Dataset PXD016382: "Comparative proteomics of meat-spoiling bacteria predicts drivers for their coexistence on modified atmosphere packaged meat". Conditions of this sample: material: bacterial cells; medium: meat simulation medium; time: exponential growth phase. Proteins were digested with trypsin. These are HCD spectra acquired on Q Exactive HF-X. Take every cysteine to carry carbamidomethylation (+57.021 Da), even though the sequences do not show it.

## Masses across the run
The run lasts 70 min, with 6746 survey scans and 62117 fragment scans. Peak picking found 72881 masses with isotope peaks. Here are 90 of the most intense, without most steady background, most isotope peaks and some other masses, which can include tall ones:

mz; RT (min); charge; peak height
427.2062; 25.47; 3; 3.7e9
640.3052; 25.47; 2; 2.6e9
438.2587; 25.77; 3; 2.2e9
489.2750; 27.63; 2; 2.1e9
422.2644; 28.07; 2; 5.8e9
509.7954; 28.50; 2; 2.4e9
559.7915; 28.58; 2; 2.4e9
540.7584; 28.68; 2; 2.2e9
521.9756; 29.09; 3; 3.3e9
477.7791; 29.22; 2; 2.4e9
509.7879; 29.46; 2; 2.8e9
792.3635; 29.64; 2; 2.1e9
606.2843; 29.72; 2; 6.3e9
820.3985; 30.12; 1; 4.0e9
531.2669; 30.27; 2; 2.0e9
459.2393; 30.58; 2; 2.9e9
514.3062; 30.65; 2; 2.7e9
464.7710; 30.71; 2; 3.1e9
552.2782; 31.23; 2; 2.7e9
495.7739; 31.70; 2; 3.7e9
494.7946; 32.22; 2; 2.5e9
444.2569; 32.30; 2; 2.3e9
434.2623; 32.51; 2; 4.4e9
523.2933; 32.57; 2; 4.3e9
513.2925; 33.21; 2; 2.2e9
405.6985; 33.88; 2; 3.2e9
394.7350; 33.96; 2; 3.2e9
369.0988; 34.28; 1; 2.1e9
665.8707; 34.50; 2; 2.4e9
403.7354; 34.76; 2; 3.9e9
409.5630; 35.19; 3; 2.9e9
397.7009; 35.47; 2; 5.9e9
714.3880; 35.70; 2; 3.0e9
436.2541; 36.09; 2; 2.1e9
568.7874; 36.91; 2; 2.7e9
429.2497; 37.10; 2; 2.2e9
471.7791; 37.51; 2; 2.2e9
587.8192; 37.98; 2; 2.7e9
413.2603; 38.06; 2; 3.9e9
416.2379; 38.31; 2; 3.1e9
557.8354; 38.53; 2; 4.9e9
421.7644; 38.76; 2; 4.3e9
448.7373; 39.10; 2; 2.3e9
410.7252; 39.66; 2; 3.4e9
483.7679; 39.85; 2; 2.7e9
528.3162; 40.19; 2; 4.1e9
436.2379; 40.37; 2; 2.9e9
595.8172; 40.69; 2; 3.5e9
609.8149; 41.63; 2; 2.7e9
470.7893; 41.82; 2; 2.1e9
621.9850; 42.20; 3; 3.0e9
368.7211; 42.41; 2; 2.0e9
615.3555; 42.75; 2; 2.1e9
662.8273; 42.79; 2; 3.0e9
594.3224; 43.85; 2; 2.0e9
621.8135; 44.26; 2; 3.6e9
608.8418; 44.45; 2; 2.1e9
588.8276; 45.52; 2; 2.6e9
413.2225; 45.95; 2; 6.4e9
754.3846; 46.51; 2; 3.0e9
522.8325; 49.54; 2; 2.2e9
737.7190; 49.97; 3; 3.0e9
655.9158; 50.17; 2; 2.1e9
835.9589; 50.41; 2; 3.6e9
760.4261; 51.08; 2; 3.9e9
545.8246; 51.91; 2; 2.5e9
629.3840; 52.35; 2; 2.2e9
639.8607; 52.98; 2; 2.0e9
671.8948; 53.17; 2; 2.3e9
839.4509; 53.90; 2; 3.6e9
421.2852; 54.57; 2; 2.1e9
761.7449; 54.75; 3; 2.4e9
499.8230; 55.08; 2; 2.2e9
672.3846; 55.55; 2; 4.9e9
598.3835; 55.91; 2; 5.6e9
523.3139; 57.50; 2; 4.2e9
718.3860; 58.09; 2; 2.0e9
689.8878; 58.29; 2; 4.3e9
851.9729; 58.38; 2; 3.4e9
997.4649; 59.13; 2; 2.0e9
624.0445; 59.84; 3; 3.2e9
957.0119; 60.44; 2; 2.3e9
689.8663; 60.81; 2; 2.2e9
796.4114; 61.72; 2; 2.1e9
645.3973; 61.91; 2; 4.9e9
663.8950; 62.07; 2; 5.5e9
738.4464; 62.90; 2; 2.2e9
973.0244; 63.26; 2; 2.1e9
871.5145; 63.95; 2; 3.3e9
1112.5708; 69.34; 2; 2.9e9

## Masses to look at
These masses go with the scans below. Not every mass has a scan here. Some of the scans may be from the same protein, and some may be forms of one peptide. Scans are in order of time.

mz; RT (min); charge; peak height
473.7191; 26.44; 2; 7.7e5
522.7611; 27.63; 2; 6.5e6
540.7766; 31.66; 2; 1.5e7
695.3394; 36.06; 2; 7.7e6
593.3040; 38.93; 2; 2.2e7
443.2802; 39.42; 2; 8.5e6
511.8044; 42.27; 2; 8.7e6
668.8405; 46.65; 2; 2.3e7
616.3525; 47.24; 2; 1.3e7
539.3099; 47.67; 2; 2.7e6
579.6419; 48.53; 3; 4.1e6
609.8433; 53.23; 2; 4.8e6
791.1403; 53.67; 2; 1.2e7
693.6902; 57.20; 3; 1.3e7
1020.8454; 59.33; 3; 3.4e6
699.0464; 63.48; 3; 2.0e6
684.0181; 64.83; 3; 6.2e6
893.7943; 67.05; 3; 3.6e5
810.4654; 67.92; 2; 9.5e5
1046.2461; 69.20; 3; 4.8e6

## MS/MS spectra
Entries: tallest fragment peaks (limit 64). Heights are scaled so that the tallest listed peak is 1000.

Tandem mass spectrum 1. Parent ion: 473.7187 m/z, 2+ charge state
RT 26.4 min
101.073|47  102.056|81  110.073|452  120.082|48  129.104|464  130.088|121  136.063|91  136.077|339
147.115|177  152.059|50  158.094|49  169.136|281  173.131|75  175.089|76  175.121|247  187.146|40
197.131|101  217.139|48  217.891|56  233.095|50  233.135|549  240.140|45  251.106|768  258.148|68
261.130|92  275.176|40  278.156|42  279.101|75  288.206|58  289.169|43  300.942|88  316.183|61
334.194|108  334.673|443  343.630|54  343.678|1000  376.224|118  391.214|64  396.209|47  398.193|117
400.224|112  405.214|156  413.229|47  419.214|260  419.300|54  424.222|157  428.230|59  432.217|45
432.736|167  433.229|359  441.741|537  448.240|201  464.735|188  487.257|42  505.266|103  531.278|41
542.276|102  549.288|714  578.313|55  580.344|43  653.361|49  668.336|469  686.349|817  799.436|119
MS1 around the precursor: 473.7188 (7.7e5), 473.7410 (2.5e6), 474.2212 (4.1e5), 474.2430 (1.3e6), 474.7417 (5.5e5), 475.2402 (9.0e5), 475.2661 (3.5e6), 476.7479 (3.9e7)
Sequence: DYYETQK - 98%
Annotation: 147.115 y1, 275.176 y2, 376.224 y3, 505.266 y4, 668.336 y5, 334.673 y5^2+, 279.101 b2, 129.104 y1-18, 130.088 y1-17, 258.148 y2-17, 487.257 y4-18, 251.106 a2, 101.073 immonium Q, 102.056 immonium E, 136.077 immonium Y
Probably co-isolated: M[Oxidation]LHTCIR (2+, m/z 473.74): 175.121 y1, 261.130 b2, 288.206 y2, 398.193 b3, 448.240 y3, 549.288 y4, 686.349 y5, 799.436 y6

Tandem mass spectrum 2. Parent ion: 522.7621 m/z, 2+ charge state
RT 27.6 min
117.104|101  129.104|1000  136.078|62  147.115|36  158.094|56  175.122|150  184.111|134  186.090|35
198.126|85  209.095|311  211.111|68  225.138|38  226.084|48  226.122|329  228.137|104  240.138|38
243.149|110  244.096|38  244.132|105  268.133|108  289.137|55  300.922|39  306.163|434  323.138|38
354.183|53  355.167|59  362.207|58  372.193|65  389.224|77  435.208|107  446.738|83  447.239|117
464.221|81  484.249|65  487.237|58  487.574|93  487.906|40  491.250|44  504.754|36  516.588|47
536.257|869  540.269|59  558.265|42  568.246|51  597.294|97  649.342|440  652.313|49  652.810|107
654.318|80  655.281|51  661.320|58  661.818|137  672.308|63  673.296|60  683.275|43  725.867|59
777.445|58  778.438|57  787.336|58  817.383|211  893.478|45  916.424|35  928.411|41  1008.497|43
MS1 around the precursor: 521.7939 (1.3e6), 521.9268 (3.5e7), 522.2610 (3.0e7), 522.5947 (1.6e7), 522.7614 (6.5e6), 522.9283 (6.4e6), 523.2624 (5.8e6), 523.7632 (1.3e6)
Sequence: VQYYENTK - 98%
Annotation: 147.115 y1, 362.207 y3, 491.250 y4, 654.318 y5, 817.383 y6, 228.137 b2, 129.104 y1-18, 928.411 y7-17, 464.221 y7-18^2+, 211.111 b2-17, 536.257 b4-18, 136.078 immonium Y
Probably co-isolated: NKENADDKITEMR (3+, m/z 521.93): 175.122 y1, 243.149 b2, 306.163 y2, 372.193 b3, 435.208 y3, 649.342 y5, 672.308 b6, 787.336 b7

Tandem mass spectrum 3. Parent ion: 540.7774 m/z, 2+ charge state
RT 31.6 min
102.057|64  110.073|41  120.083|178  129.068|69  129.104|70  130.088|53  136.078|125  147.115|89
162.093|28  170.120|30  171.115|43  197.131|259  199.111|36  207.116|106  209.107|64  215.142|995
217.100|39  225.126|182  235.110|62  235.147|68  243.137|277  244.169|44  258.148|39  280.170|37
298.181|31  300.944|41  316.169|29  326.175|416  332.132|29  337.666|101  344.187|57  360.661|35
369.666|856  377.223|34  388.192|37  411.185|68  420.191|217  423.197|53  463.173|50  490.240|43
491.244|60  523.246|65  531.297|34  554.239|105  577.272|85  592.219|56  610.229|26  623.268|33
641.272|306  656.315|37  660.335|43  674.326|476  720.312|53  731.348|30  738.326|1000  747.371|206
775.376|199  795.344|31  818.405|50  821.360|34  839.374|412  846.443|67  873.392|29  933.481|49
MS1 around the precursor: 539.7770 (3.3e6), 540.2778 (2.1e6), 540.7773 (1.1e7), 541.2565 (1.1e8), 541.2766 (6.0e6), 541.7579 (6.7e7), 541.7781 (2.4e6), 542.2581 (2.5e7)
Sequence: FSVSEANQAK - 90%
Annotation: 147.115 y1, 531.297 y5, 660.335 y6, 747.371 y7, 846.443 y8, 933.481 y9, 235.110 b2, 129.104 y1-18, 130.088 y1-17, 217.100 b2-18, 316.169 b3-18, 207.116 a2, 102.057 immonium E, 120.083 immonium F
Probably co-isolated: EITPSMM[Oxidation]EK (2+, m/z 541.26): 243.137 b2, 344.187 b3, 423.197 y3, 554.239 y4, 641.272 y5, 738.326 y6, 839.374 y7

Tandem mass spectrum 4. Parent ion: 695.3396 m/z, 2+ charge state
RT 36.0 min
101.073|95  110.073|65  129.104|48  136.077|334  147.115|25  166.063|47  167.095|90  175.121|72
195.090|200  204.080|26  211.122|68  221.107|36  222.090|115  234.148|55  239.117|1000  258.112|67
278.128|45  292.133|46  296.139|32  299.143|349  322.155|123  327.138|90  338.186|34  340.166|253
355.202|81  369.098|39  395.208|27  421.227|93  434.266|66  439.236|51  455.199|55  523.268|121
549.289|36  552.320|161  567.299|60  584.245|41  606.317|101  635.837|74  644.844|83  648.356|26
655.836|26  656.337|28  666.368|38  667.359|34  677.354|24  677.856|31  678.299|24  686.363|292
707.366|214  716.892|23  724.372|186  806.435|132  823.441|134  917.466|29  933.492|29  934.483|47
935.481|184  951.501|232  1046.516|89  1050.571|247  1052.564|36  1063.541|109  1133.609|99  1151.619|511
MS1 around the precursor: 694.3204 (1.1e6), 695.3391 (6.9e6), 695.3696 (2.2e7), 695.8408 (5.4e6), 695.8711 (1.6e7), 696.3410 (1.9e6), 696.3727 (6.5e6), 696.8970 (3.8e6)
Sequence: YYQEVTGDSLSK - 99%
Annotation: 147.115 y1, 234.148 y2, 434.266 y4, 549.289 y5, 606.317 y6, 707.366 y7, 806.435 y8, 935.481 y9, 1063.541 y10, 327.138 b2, 455.199 b3, 584.245 b4, 129.104 y1-18, 395.208 y8-17^2+, 917.466 y9-18, 1046.516 y10-17, 523.268 y10-18^2+, 299.143 a2, 101.073 immonium Q, 136.077 immonium Y
Probably co-isolated: THTVQVGDTLYR (2+, m/z 695.37): 175.121 y1, 239.117 b2, 338.186 y2, 340.166 b3, 439.236 b4, 552.320 y4, 567.299 b5, 666.368 b6, 724.372 y6, 823.441 y7, 951.501 y8, 1050.571 y9, 1151.619 y10

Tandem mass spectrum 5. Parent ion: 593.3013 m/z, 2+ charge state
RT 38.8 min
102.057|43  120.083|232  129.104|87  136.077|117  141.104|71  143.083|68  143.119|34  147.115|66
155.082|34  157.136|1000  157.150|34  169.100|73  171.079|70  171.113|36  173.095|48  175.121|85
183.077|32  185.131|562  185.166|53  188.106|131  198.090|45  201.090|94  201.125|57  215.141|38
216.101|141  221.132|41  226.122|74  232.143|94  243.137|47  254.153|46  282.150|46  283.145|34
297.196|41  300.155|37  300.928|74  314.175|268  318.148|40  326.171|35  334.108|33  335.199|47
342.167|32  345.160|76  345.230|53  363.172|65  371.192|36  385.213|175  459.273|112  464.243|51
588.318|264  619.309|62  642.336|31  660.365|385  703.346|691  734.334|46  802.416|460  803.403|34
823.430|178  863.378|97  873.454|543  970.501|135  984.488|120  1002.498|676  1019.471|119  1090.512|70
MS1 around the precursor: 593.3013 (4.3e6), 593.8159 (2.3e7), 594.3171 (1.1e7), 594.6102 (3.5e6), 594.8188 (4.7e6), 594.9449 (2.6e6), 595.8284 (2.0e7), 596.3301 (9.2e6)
Sequence: NTFYPVESTK - 99%
Annotation: 147.115 y1, 335.199 y3, 464.243 y4, 660.365 y6, 823.430 y7, 970.501 y8, 216.101 b2, 363.172 b3, 129.104 y1-18, 198.090 b2-18, 345.160 b3-18, 188.106 a2, 102.057 immonium E, 120.083 immonium F, 136.077 immonium Y

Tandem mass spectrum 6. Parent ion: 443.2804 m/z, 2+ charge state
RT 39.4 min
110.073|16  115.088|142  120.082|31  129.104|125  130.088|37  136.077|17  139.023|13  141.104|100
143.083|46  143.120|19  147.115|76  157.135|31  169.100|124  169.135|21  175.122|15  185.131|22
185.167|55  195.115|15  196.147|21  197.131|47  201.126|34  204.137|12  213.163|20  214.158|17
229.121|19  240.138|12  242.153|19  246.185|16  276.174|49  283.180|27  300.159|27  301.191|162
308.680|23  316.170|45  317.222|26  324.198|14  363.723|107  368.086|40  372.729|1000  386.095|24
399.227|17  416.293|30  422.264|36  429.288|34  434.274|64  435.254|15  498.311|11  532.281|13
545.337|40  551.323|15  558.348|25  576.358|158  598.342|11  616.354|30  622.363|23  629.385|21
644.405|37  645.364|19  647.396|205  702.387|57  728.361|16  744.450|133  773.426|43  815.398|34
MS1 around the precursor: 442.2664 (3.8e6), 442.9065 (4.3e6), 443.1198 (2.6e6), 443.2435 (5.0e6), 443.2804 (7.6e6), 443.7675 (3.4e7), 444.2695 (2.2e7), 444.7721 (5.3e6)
Sequence: QLVEVAVK - 90%
Annotation: 147.115 y1, 246.185 y2, 317.222 y3, 416.293 y4, 545.337 y5, 644.405 y6, 242.153 b2, 129.104 y1-18, 130.088 y1-17, 324.198 b3-17, 551.323 b5-18, 622.363 b6-18, 214.158 a2, 434.274 precursor-18^2+

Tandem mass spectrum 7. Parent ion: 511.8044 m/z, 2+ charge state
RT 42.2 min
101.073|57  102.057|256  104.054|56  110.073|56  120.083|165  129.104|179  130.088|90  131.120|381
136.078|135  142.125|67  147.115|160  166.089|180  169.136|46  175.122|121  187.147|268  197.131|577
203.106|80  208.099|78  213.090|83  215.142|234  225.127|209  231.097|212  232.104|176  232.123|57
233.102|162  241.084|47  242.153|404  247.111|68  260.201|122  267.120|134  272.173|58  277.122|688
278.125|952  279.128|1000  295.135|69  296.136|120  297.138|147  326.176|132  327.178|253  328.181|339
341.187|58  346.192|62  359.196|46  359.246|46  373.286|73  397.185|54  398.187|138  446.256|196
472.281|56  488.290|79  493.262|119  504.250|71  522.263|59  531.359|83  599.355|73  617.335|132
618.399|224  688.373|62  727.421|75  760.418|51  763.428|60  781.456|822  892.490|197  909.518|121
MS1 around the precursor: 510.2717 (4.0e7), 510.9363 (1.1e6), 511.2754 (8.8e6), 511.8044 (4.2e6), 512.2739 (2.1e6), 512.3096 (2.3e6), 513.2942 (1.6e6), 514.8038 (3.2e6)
Sequence: IQYSGTLLK - 98%
Annotation: 147.115 y1, 260.201 y2, 373.286 y3, 531.359 y5, 781.456 y7, 909.518 y8, 242.153 b2, 129.104 y1-18, 130.088 y1-17, 892.490 y8-17, 446.256 y8-18^2+, 225.127 b2-17, 359.196 int(SGTL), 101.073 immonium Q, 136.078 immonium Y

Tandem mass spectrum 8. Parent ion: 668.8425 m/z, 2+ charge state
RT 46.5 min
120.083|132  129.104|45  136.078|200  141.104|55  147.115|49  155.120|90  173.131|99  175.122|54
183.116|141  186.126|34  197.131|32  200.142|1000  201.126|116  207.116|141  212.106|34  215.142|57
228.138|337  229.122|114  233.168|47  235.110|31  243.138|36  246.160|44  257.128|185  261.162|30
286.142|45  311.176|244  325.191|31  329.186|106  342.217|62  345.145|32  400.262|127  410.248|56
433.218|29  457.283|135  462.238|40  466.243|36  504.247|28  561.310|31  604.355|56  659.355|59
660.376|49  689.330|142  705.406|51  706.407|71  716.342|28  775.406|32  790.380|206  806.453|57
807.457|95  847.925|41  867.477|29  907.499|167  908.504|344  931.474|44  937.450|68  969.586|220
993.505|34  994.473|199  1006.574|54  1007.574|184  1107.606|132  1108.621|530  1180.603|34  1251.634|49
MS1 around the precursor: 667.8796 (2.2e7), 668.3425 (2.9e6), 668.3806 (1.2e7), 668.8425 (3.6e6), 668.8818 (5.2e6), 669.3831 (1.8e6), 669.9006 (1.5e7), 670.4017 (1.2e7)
Sequence: LDLGFTGQEEAR selected as M+1 - 90%
Annotation: 175.122 y1, 246.160 y2, 504.247 y4, 689.330 y6, 790.380 y7, 937.450 y8, 994.473 y9, 229.122 b2, 201.126 a2, 120.083 immonium F
Probably co-isolated: NITVTTTFGPGVK (2+, m/z 667.88): 147.115 y1, 228.138 b2, 329.186 b3, 400.262 y4, 457.283 y5, 604.355 y6, 705.406 y7, 806.453 y8, 907.499 y9, 1006.574 y10

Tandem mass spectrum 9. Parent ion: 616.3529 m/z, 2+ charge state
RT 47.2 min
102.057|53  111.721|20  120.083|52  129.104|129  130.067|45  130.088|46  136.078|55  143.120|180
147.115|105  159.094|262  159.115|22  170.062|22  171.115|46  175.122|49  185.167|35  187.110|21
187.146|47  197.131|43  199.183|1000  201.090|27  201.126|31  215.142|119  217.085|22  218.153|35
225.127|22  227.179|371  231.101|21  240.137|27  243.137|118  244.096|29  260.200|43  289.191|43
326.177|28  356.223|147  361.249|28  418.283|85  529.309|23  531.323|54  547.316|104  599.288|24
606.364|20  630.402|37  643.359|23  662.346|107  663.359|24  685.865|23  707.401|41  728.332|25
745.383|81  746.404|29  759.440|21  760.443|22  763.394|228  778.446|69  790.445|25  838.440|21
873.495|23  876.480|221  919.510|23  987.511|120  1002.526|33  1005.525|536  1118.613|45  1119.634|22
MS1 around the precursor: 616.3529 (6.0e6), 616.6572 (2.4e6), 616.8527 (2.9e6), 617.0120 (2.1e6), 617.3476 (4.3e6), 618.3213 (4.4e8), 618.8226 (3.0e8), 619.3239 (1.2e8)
Sequence: LIELTDEGTLK - 99%
Annotation: 147.115 y1, 260.200 y2, 361.249 y3, 547.316 y5, 662.346 y6, 763.394 y7, 876.480 y8, 1005.525 y9, 1118.613 y10, 227.179 b2, 356.223 b3, 129.104 y1-18, 130.088 y1-17, 529.309 y5-18, 745.383 y7-18, 987.511 y9-18, 199.183 a2, 187.146 int(LT-28), 197.131 int(LT-18), 215.142 int(LT), 217.085 int(TD), 225.127 int(IE-18), 243.137 int(IE), 102.057 immonium E
Probably co-isolated: GLWTEEKENEVIEAAK (3+, m/z 615.99): 171.115 b2, 218.153 y2, 289.191 y3, 531.323 y5, 759.440 y7, 1002.526 y9

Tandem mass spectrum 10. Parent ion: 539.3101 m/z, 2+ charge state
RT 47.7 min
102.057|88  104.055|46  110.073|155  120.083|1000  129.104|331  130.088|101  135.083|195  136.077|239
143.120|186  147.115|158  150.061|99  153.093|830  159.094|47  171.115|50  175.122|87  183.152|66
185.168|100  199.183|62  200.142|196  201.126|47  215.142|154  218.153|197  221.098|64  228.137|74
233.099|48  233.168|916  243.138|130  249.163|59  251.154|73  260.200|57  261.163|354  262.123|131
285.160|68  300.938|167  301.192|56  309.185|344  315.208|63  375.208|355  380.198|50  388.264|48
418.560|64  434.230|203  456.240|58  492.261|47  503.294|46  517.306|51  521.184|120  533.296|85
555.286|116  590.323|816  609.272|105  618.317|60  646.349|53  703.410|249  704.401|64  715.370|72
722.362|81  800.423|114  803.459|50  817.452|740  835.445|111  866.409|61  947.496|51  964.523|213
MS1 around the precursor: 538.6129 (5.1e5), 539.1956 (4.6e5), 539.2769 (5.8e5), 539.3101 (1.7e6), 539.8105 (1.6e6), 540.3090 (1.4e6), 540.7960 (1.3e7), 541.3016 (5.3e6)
Sequence: LFNIGVSEAK - 99%
Annotation: 147.115 y1, 218.153 y2, 434.230 y4, 533.296 y5, 590.323 y6, 703.410 y7, 817.452 y8, 964.523 y9, 261.163 b2, 375.208 b3, 129.104 y1-18, 130.088 y1-17, 200.142 y2-18, 201.126 y2-17, 800.423 y8-17, 947.496 y9-17, 233.168 a2, 143.120 int(IG-28), 171.115 int(IG), 228.137 int(NI), 262.123 int(FN), 285.160 int(NIG), 102.057 immonium E, 120.083 immonium F

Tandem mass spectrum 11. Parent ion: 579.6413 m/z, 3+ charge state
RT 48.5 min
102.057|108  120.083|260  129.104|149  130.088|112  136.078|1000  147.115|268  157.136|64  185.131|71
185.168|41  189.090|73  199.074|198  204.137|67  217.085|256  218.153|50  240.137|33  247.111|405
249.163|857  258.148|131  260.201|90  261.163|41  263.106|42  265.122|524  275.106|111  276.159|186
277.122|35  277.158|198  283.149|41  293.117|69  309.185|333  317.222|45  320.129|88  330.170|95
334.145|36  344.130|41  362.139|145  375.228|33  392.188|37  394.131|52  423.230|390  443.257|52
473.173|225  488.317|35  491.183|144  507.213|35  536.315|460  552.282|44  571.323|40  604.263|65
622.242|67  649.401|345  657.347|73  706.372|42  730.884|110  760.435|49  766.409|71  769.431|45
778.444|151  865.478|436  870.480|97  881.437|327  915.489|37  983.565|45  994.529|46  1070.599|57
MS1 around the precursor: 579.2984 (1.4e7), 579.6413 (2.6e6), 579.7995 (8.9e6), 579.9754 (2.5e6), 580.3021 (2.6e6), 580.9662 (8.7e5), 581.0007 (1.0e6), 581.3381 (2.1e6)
Sequence: LYFGDASLTTHELAAK - 99%
Annotation: 147.115 y1, 218.153 y2, 769.431 y7, 870.480 y8, 983.565 y9, 1070.599 y10, 571.323 y11^2+, 657.347 y13^2+, 730.884 y14^2+, 277.158 b2, 129.104 y1-18, 130.088 y1-17, 249.163 a2, 320.129 int(FGD), 102.057 immonium E, 120.083 immonium F, 136.078 immonium Y
Probably co-isolated: EYSEILFEK (2+, m/z 579.30): 276.159 y2, 293.117 b2, 423.230 y3, 536.315 y4, 649.401 y5, 778.444 y6, 865.478 y7

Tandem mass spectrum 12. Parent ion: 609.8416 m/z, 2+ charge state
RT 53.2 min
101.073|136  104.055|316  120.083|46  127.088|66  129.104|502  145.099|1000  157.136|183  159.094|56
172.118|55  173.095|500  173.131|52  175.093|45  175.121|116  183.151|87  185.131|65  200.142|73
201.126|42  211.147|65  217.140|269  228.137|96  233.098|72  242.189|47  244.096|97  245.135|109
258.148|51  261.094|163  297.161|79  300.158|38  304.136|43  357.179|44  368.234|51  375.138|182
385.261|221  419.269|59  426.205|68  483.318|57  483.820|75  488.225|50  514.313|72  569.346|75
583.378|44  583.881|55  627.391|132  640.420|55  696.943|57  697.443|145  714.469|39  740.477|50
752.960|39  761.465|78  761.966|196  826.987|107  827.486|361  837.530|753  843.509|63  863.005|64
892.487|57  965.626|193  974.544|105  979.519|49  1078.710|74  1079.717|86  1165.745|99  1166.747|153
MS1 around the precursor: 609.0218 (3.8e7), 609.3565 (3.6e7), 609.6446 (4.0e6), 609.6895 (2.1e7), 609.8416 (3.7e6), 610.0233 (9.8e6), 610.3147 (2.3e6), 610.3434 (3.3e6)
Sequence: MLMELNIVQK - 60%
Annotation: 843.509 y7, 974.544 y8, 245.135 b2, 258.148 y2-17, 217.140 a2, 104.055 immonium M

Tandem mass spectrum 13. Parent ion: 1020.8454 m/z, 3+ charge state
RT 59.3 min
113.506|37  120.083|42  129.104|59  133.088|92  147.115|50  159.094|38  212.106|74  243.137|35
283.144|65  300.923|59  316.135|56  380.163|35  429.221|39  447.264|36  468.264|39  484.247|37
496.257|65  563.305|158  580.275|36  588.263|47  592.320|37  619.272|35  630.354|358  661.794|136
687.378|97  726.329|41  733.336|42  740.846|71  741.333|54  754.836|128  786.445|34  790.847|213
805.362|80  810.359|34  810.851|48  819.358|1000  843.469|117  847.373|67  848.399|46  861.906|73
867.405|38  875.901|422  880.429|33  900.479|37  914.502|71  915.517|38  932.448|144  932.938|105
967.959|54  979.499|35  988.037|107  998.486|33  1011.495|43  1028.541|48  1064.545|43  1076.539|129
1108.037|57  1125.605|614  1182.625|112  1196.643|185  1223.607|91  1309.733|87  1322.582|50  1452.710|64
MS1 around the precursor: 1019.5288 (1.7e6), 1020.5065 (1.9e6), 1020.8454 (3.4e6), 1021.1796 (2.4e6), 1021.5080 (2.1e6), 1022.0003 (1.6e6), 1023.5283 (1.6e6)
Sequence: unidentified

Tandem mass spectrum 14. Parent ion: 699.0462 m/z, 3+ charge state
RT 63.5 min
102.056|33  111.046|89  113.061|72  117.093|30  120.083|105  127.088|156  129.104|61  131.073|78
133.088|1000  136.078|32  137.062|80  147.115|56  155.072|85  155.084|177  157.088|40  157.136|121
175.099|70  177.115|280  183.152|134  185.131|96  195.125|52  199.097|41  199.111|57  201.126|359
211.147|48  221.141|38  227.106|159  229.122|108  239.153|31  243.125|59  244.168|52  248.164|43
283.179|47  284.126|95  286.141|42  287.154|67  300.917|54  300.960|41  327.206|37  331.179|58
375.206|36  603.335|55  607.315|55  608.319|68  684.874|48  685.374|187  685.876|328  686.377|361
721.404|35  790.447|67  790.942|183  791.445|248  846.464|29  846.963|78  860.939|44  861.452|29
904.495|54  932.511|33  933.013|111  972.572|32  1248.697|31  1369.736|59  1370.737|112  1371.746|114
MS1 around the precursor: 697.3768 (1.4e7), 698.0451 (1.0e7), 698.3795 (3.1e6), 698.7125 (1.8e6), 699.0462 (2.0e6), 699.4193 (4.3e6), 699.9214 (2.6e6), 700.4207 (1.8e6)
Sequence: none found

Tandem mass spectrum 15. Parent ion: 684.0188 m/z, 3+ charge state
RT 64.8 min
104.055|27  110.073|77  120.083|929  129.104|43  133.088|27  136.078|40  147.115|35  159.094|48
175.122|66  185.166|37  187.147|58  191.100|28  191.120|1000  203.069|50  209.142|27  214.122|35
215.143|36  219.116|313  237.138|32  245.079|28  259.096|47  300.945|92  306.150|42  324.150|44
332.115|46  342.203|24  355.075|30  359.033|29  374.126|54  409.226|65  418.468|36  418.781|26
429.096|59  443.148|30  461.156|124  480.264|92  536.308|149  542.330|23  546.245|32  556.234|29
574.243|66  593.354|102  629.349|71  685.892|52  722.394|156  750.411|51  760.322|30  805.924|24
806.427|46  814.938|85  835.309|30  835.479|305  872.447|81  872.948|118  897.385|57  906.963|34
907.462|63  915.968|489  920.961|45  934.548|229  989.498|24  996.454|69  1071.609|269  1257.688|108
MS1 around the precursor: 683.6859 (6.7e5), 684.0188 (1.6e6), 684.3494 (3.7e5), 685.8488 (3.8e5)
Sequence: AFSDEELWHVLELAYAR selected as M+1 - 99%
Annotation: 175.122 y1, 409.226 y3, 480.264 y4, 593.354 y5, 722.394 y6, 835.479 y7, 934.548 y8, 1071.609 y9, 536.308 y9^2+, 1257.688 y10, 629.349 y10^2+, 685.892 y11^2+, 750.411 y12^2+, 814.938 y13^2+, 872.447 y14^2+, 915.968 y15^2+, 989.498 y16^2+, 219.116 b2, 306.150 b3, 805.924 y13-18^2+, 806.427 y13-17^2+, 906.963 y15-18^2+, 907.462 y15-17^2+, 191.120 a2, 203.069 int(SD), 209.142 int(HV-28), 237.138 int(HV), 245.079 int(DE), 259.096 int(EE), 324.150 int(WH), 332.115 int(SDE), 374.126 int(DEE), 461.156 int(SDEE), 110.073 immonium H, 120.083 immonium F, 136.078 immonium Y, 159.094 immonium W, 872.948 y14^2+ M+1

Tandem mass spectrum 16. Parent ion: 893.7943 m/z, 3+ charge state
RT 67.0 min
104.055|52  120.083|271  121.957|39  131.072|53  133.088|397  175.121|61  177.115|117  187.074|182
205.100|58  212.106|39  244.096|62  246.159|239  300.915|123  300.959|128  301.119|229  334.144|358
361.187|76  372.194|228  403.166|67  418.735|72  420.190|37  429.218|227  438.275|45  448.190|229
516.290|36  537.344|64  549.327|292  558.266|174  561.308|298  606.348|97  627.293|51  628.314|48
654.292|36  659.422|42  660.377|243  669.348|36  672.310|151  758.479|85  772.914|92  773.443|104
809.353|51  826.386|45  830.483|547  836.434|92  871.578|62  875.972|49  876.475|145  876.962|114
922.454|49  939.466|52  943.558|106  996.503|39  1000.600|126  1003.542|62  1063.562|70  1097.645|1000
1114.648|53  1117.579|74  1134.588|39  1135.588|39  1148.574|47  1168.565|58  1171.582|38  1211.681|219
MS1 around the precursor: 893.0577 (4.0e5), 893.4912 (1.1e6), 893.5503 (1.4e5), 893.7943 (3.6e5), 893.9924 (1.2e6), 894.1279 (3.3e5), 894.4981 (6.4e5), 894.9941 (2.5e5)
Sequence: none found

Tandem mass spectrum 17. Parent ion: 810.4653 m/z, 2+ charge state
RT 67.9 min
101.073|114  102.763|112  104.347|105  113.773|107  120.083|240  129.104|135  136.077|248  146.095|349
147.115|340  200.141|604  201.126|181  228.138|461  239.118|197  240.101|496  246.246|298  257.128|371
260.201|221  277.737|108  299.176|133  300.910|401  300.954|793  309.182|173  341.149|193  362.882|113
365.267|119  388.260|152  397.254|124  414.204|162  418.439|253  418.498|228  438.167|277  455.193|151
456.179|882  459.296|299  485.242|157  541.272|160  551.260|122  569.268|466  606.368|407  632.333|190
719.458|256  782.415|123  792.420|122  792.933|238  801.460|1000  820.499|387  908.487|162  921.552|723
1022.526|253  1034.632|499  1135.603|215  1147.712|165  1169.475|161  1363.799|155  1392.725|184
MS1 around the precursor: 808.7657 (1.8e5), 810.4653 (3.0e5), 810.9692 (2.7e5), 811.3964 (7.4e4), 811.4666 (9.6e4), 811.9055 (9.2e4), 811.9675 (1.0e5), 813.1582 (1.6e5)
Sequence: QQTDLLTTIFAQLK - 99%
Annotation: 147.115 y1, 260.201 y2, 388.260 y3, 459.296 y4, 606.368 y5, 719.458 y6, 820.499 y7, 921.552 y8, 1034.632 y9, 1147.712 y10, 1363.799 y12, 257.128 b2, 129.104 y1-18, 239.118 b2-18, 240.101 b2-17, 341.149 b3-17, 455.193 b4-18, 456.179 b4-17, 569.268 b5-17, 782.415 b7-18, 101.073 a1, 801.460 precursor-18^2+, 120.083 immonium F

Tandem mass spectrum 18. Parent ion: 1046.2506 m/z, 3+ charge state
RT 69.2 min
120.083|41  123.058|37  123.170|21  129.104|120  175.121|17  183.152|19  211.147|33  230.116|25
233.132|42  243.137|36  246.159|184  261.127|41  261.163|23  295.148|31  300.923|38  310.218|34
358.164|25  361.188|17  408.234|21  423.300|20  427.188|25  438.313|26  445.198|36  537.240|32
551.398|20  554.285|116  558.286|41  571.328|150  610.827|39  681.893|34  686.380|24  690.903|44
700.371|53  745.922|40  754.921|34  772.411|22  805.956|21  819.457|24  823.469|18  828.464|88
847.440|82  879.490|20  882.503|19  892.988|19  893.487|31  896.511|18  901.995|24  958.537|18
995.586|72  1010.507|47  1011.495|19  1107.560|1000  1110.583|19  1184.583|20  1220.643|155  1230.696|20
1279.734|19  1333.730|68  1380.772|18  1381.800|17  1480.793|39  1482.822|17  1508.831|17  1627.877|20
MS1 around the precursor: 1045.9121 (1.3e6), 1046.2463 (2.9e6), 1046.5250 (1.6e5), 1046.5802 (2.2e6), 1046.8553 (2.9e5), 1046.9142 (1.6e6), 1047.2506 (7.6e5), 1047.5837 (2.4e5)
Sequence: IEDSLKPIVLGNTQFFLLPYFEPIDAR selected as M+1 - 99%
Annotation: 175.121 y1, 246.159 y2, 361.188 y3, 571.328 y5, 700.371 y6, 847.440 y7, 1010.507 y8, 1107.560 y9, 554.285 y9^2+, 1220.643 y10, 610.827 y10^2+, 1333.730 y11, 1480.793 y12, 1627.877 y13, 243.137 b2, 358.164 b3, 445.198 b4, 558.286 b5, 686.380 b6, 896.511 b8, 995.586 b9, 1279.734 b12, 1380.772 b13, 690.903 b13^2+, 1508.831 b14, 754.921 b14^2+, 828.464 b15^2+, 901.995 b16^2+, 958.537 b17^2+, 427.188 b4-18, 879.490 b8-17, 681.893 b13-18^2+, 745.922 b14-18^2+, 819.457 b15-18^2+, 892.988 b16-18^2+, 893.487 b16-17^2+, 183.152 int(PI-28), 211.147 int(PI), 230.116 int(TQ), 233.132 int(PY-28), 261.127 int(PY), 261.163 int(FL), 295.148 int(FF), 310.218 int(PIV), 408.234 int(FFL), 423.300 int(PIVL), 438.313 int(KPIV), 537.240 int(PYFE), 120.083 immonium F

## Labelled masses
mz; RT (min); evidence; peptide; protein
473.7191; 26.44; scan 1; DYYETQK; sbcD
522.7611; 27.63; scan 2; VQYYENTK; Multidrug resistance ABC transporter ATP-binding and permease protein (A0A7Z8D3A3)
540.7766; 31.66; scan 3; FSVSEANQAK; sbcD
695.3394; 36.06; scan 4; YYQEVTGDSLSK; sbcD
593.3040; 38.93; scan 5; NTFYPVESTK; sbcD
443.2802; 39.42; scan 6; QLVEVAVK; sbcD
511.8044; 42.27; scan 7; IQYSGTLLK; sbcD
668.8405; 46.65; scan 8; LDLGFTGQEEAR selected as M+1; DUF871 domain-containing protein (A0A7Z8G538)
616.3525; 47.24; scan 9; LIELTDEGTLK; sbcD
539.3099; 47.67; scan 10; LFNIGVSEAK; Multidrug resistance ABC transporter ATP-binding and permease protein (A0A7Z8D3A3)
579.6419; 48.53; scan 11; LYFGDASLTTHELAAK; sbcD
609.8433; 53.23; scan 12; MLMELNIVQK (uncertain); sbcD, if the peptide is right
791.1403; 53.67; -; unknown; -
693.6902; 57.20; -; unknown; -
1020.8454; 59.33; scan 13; unknown; -
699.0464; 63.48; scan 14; unknown; -
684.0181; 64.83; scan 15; AFSDEELWHVLELAYAR selected as M+1; Multidrug resistance ABC transporter ATP-binding and permease protein (A0A7Z8D3A3)
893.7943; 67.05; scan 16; unknown; -
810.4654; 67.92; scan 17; QQTDLLTTIFAQLK; sbcD
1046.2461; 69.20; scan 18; IEDSLKPIVLGNTQFFLLPYFEPIDAR selected as M+1; sbcD

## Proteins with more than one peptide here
- Scans 1, 3, 4, 5, 6, 7, 9, 11, 17 and 18: 10 peptides of Nuclease SbcCD subunit D (sbcD, A0A2R7ZZT4). These scans cover residues 30-37, 109-151, 222-240, 244-264, 280-286 and 350-375 of its 383 residues. Scan 12 may belong here too.
- Scans 2, 10 and 15: 3 peptides of Multidrug resistance ABC transporter ATP-binding and permease protein (CKN69_01280, A0A7Z8D3A3). These scans cover residues 111-118, 235-244 and 441-457 of its 579 residues.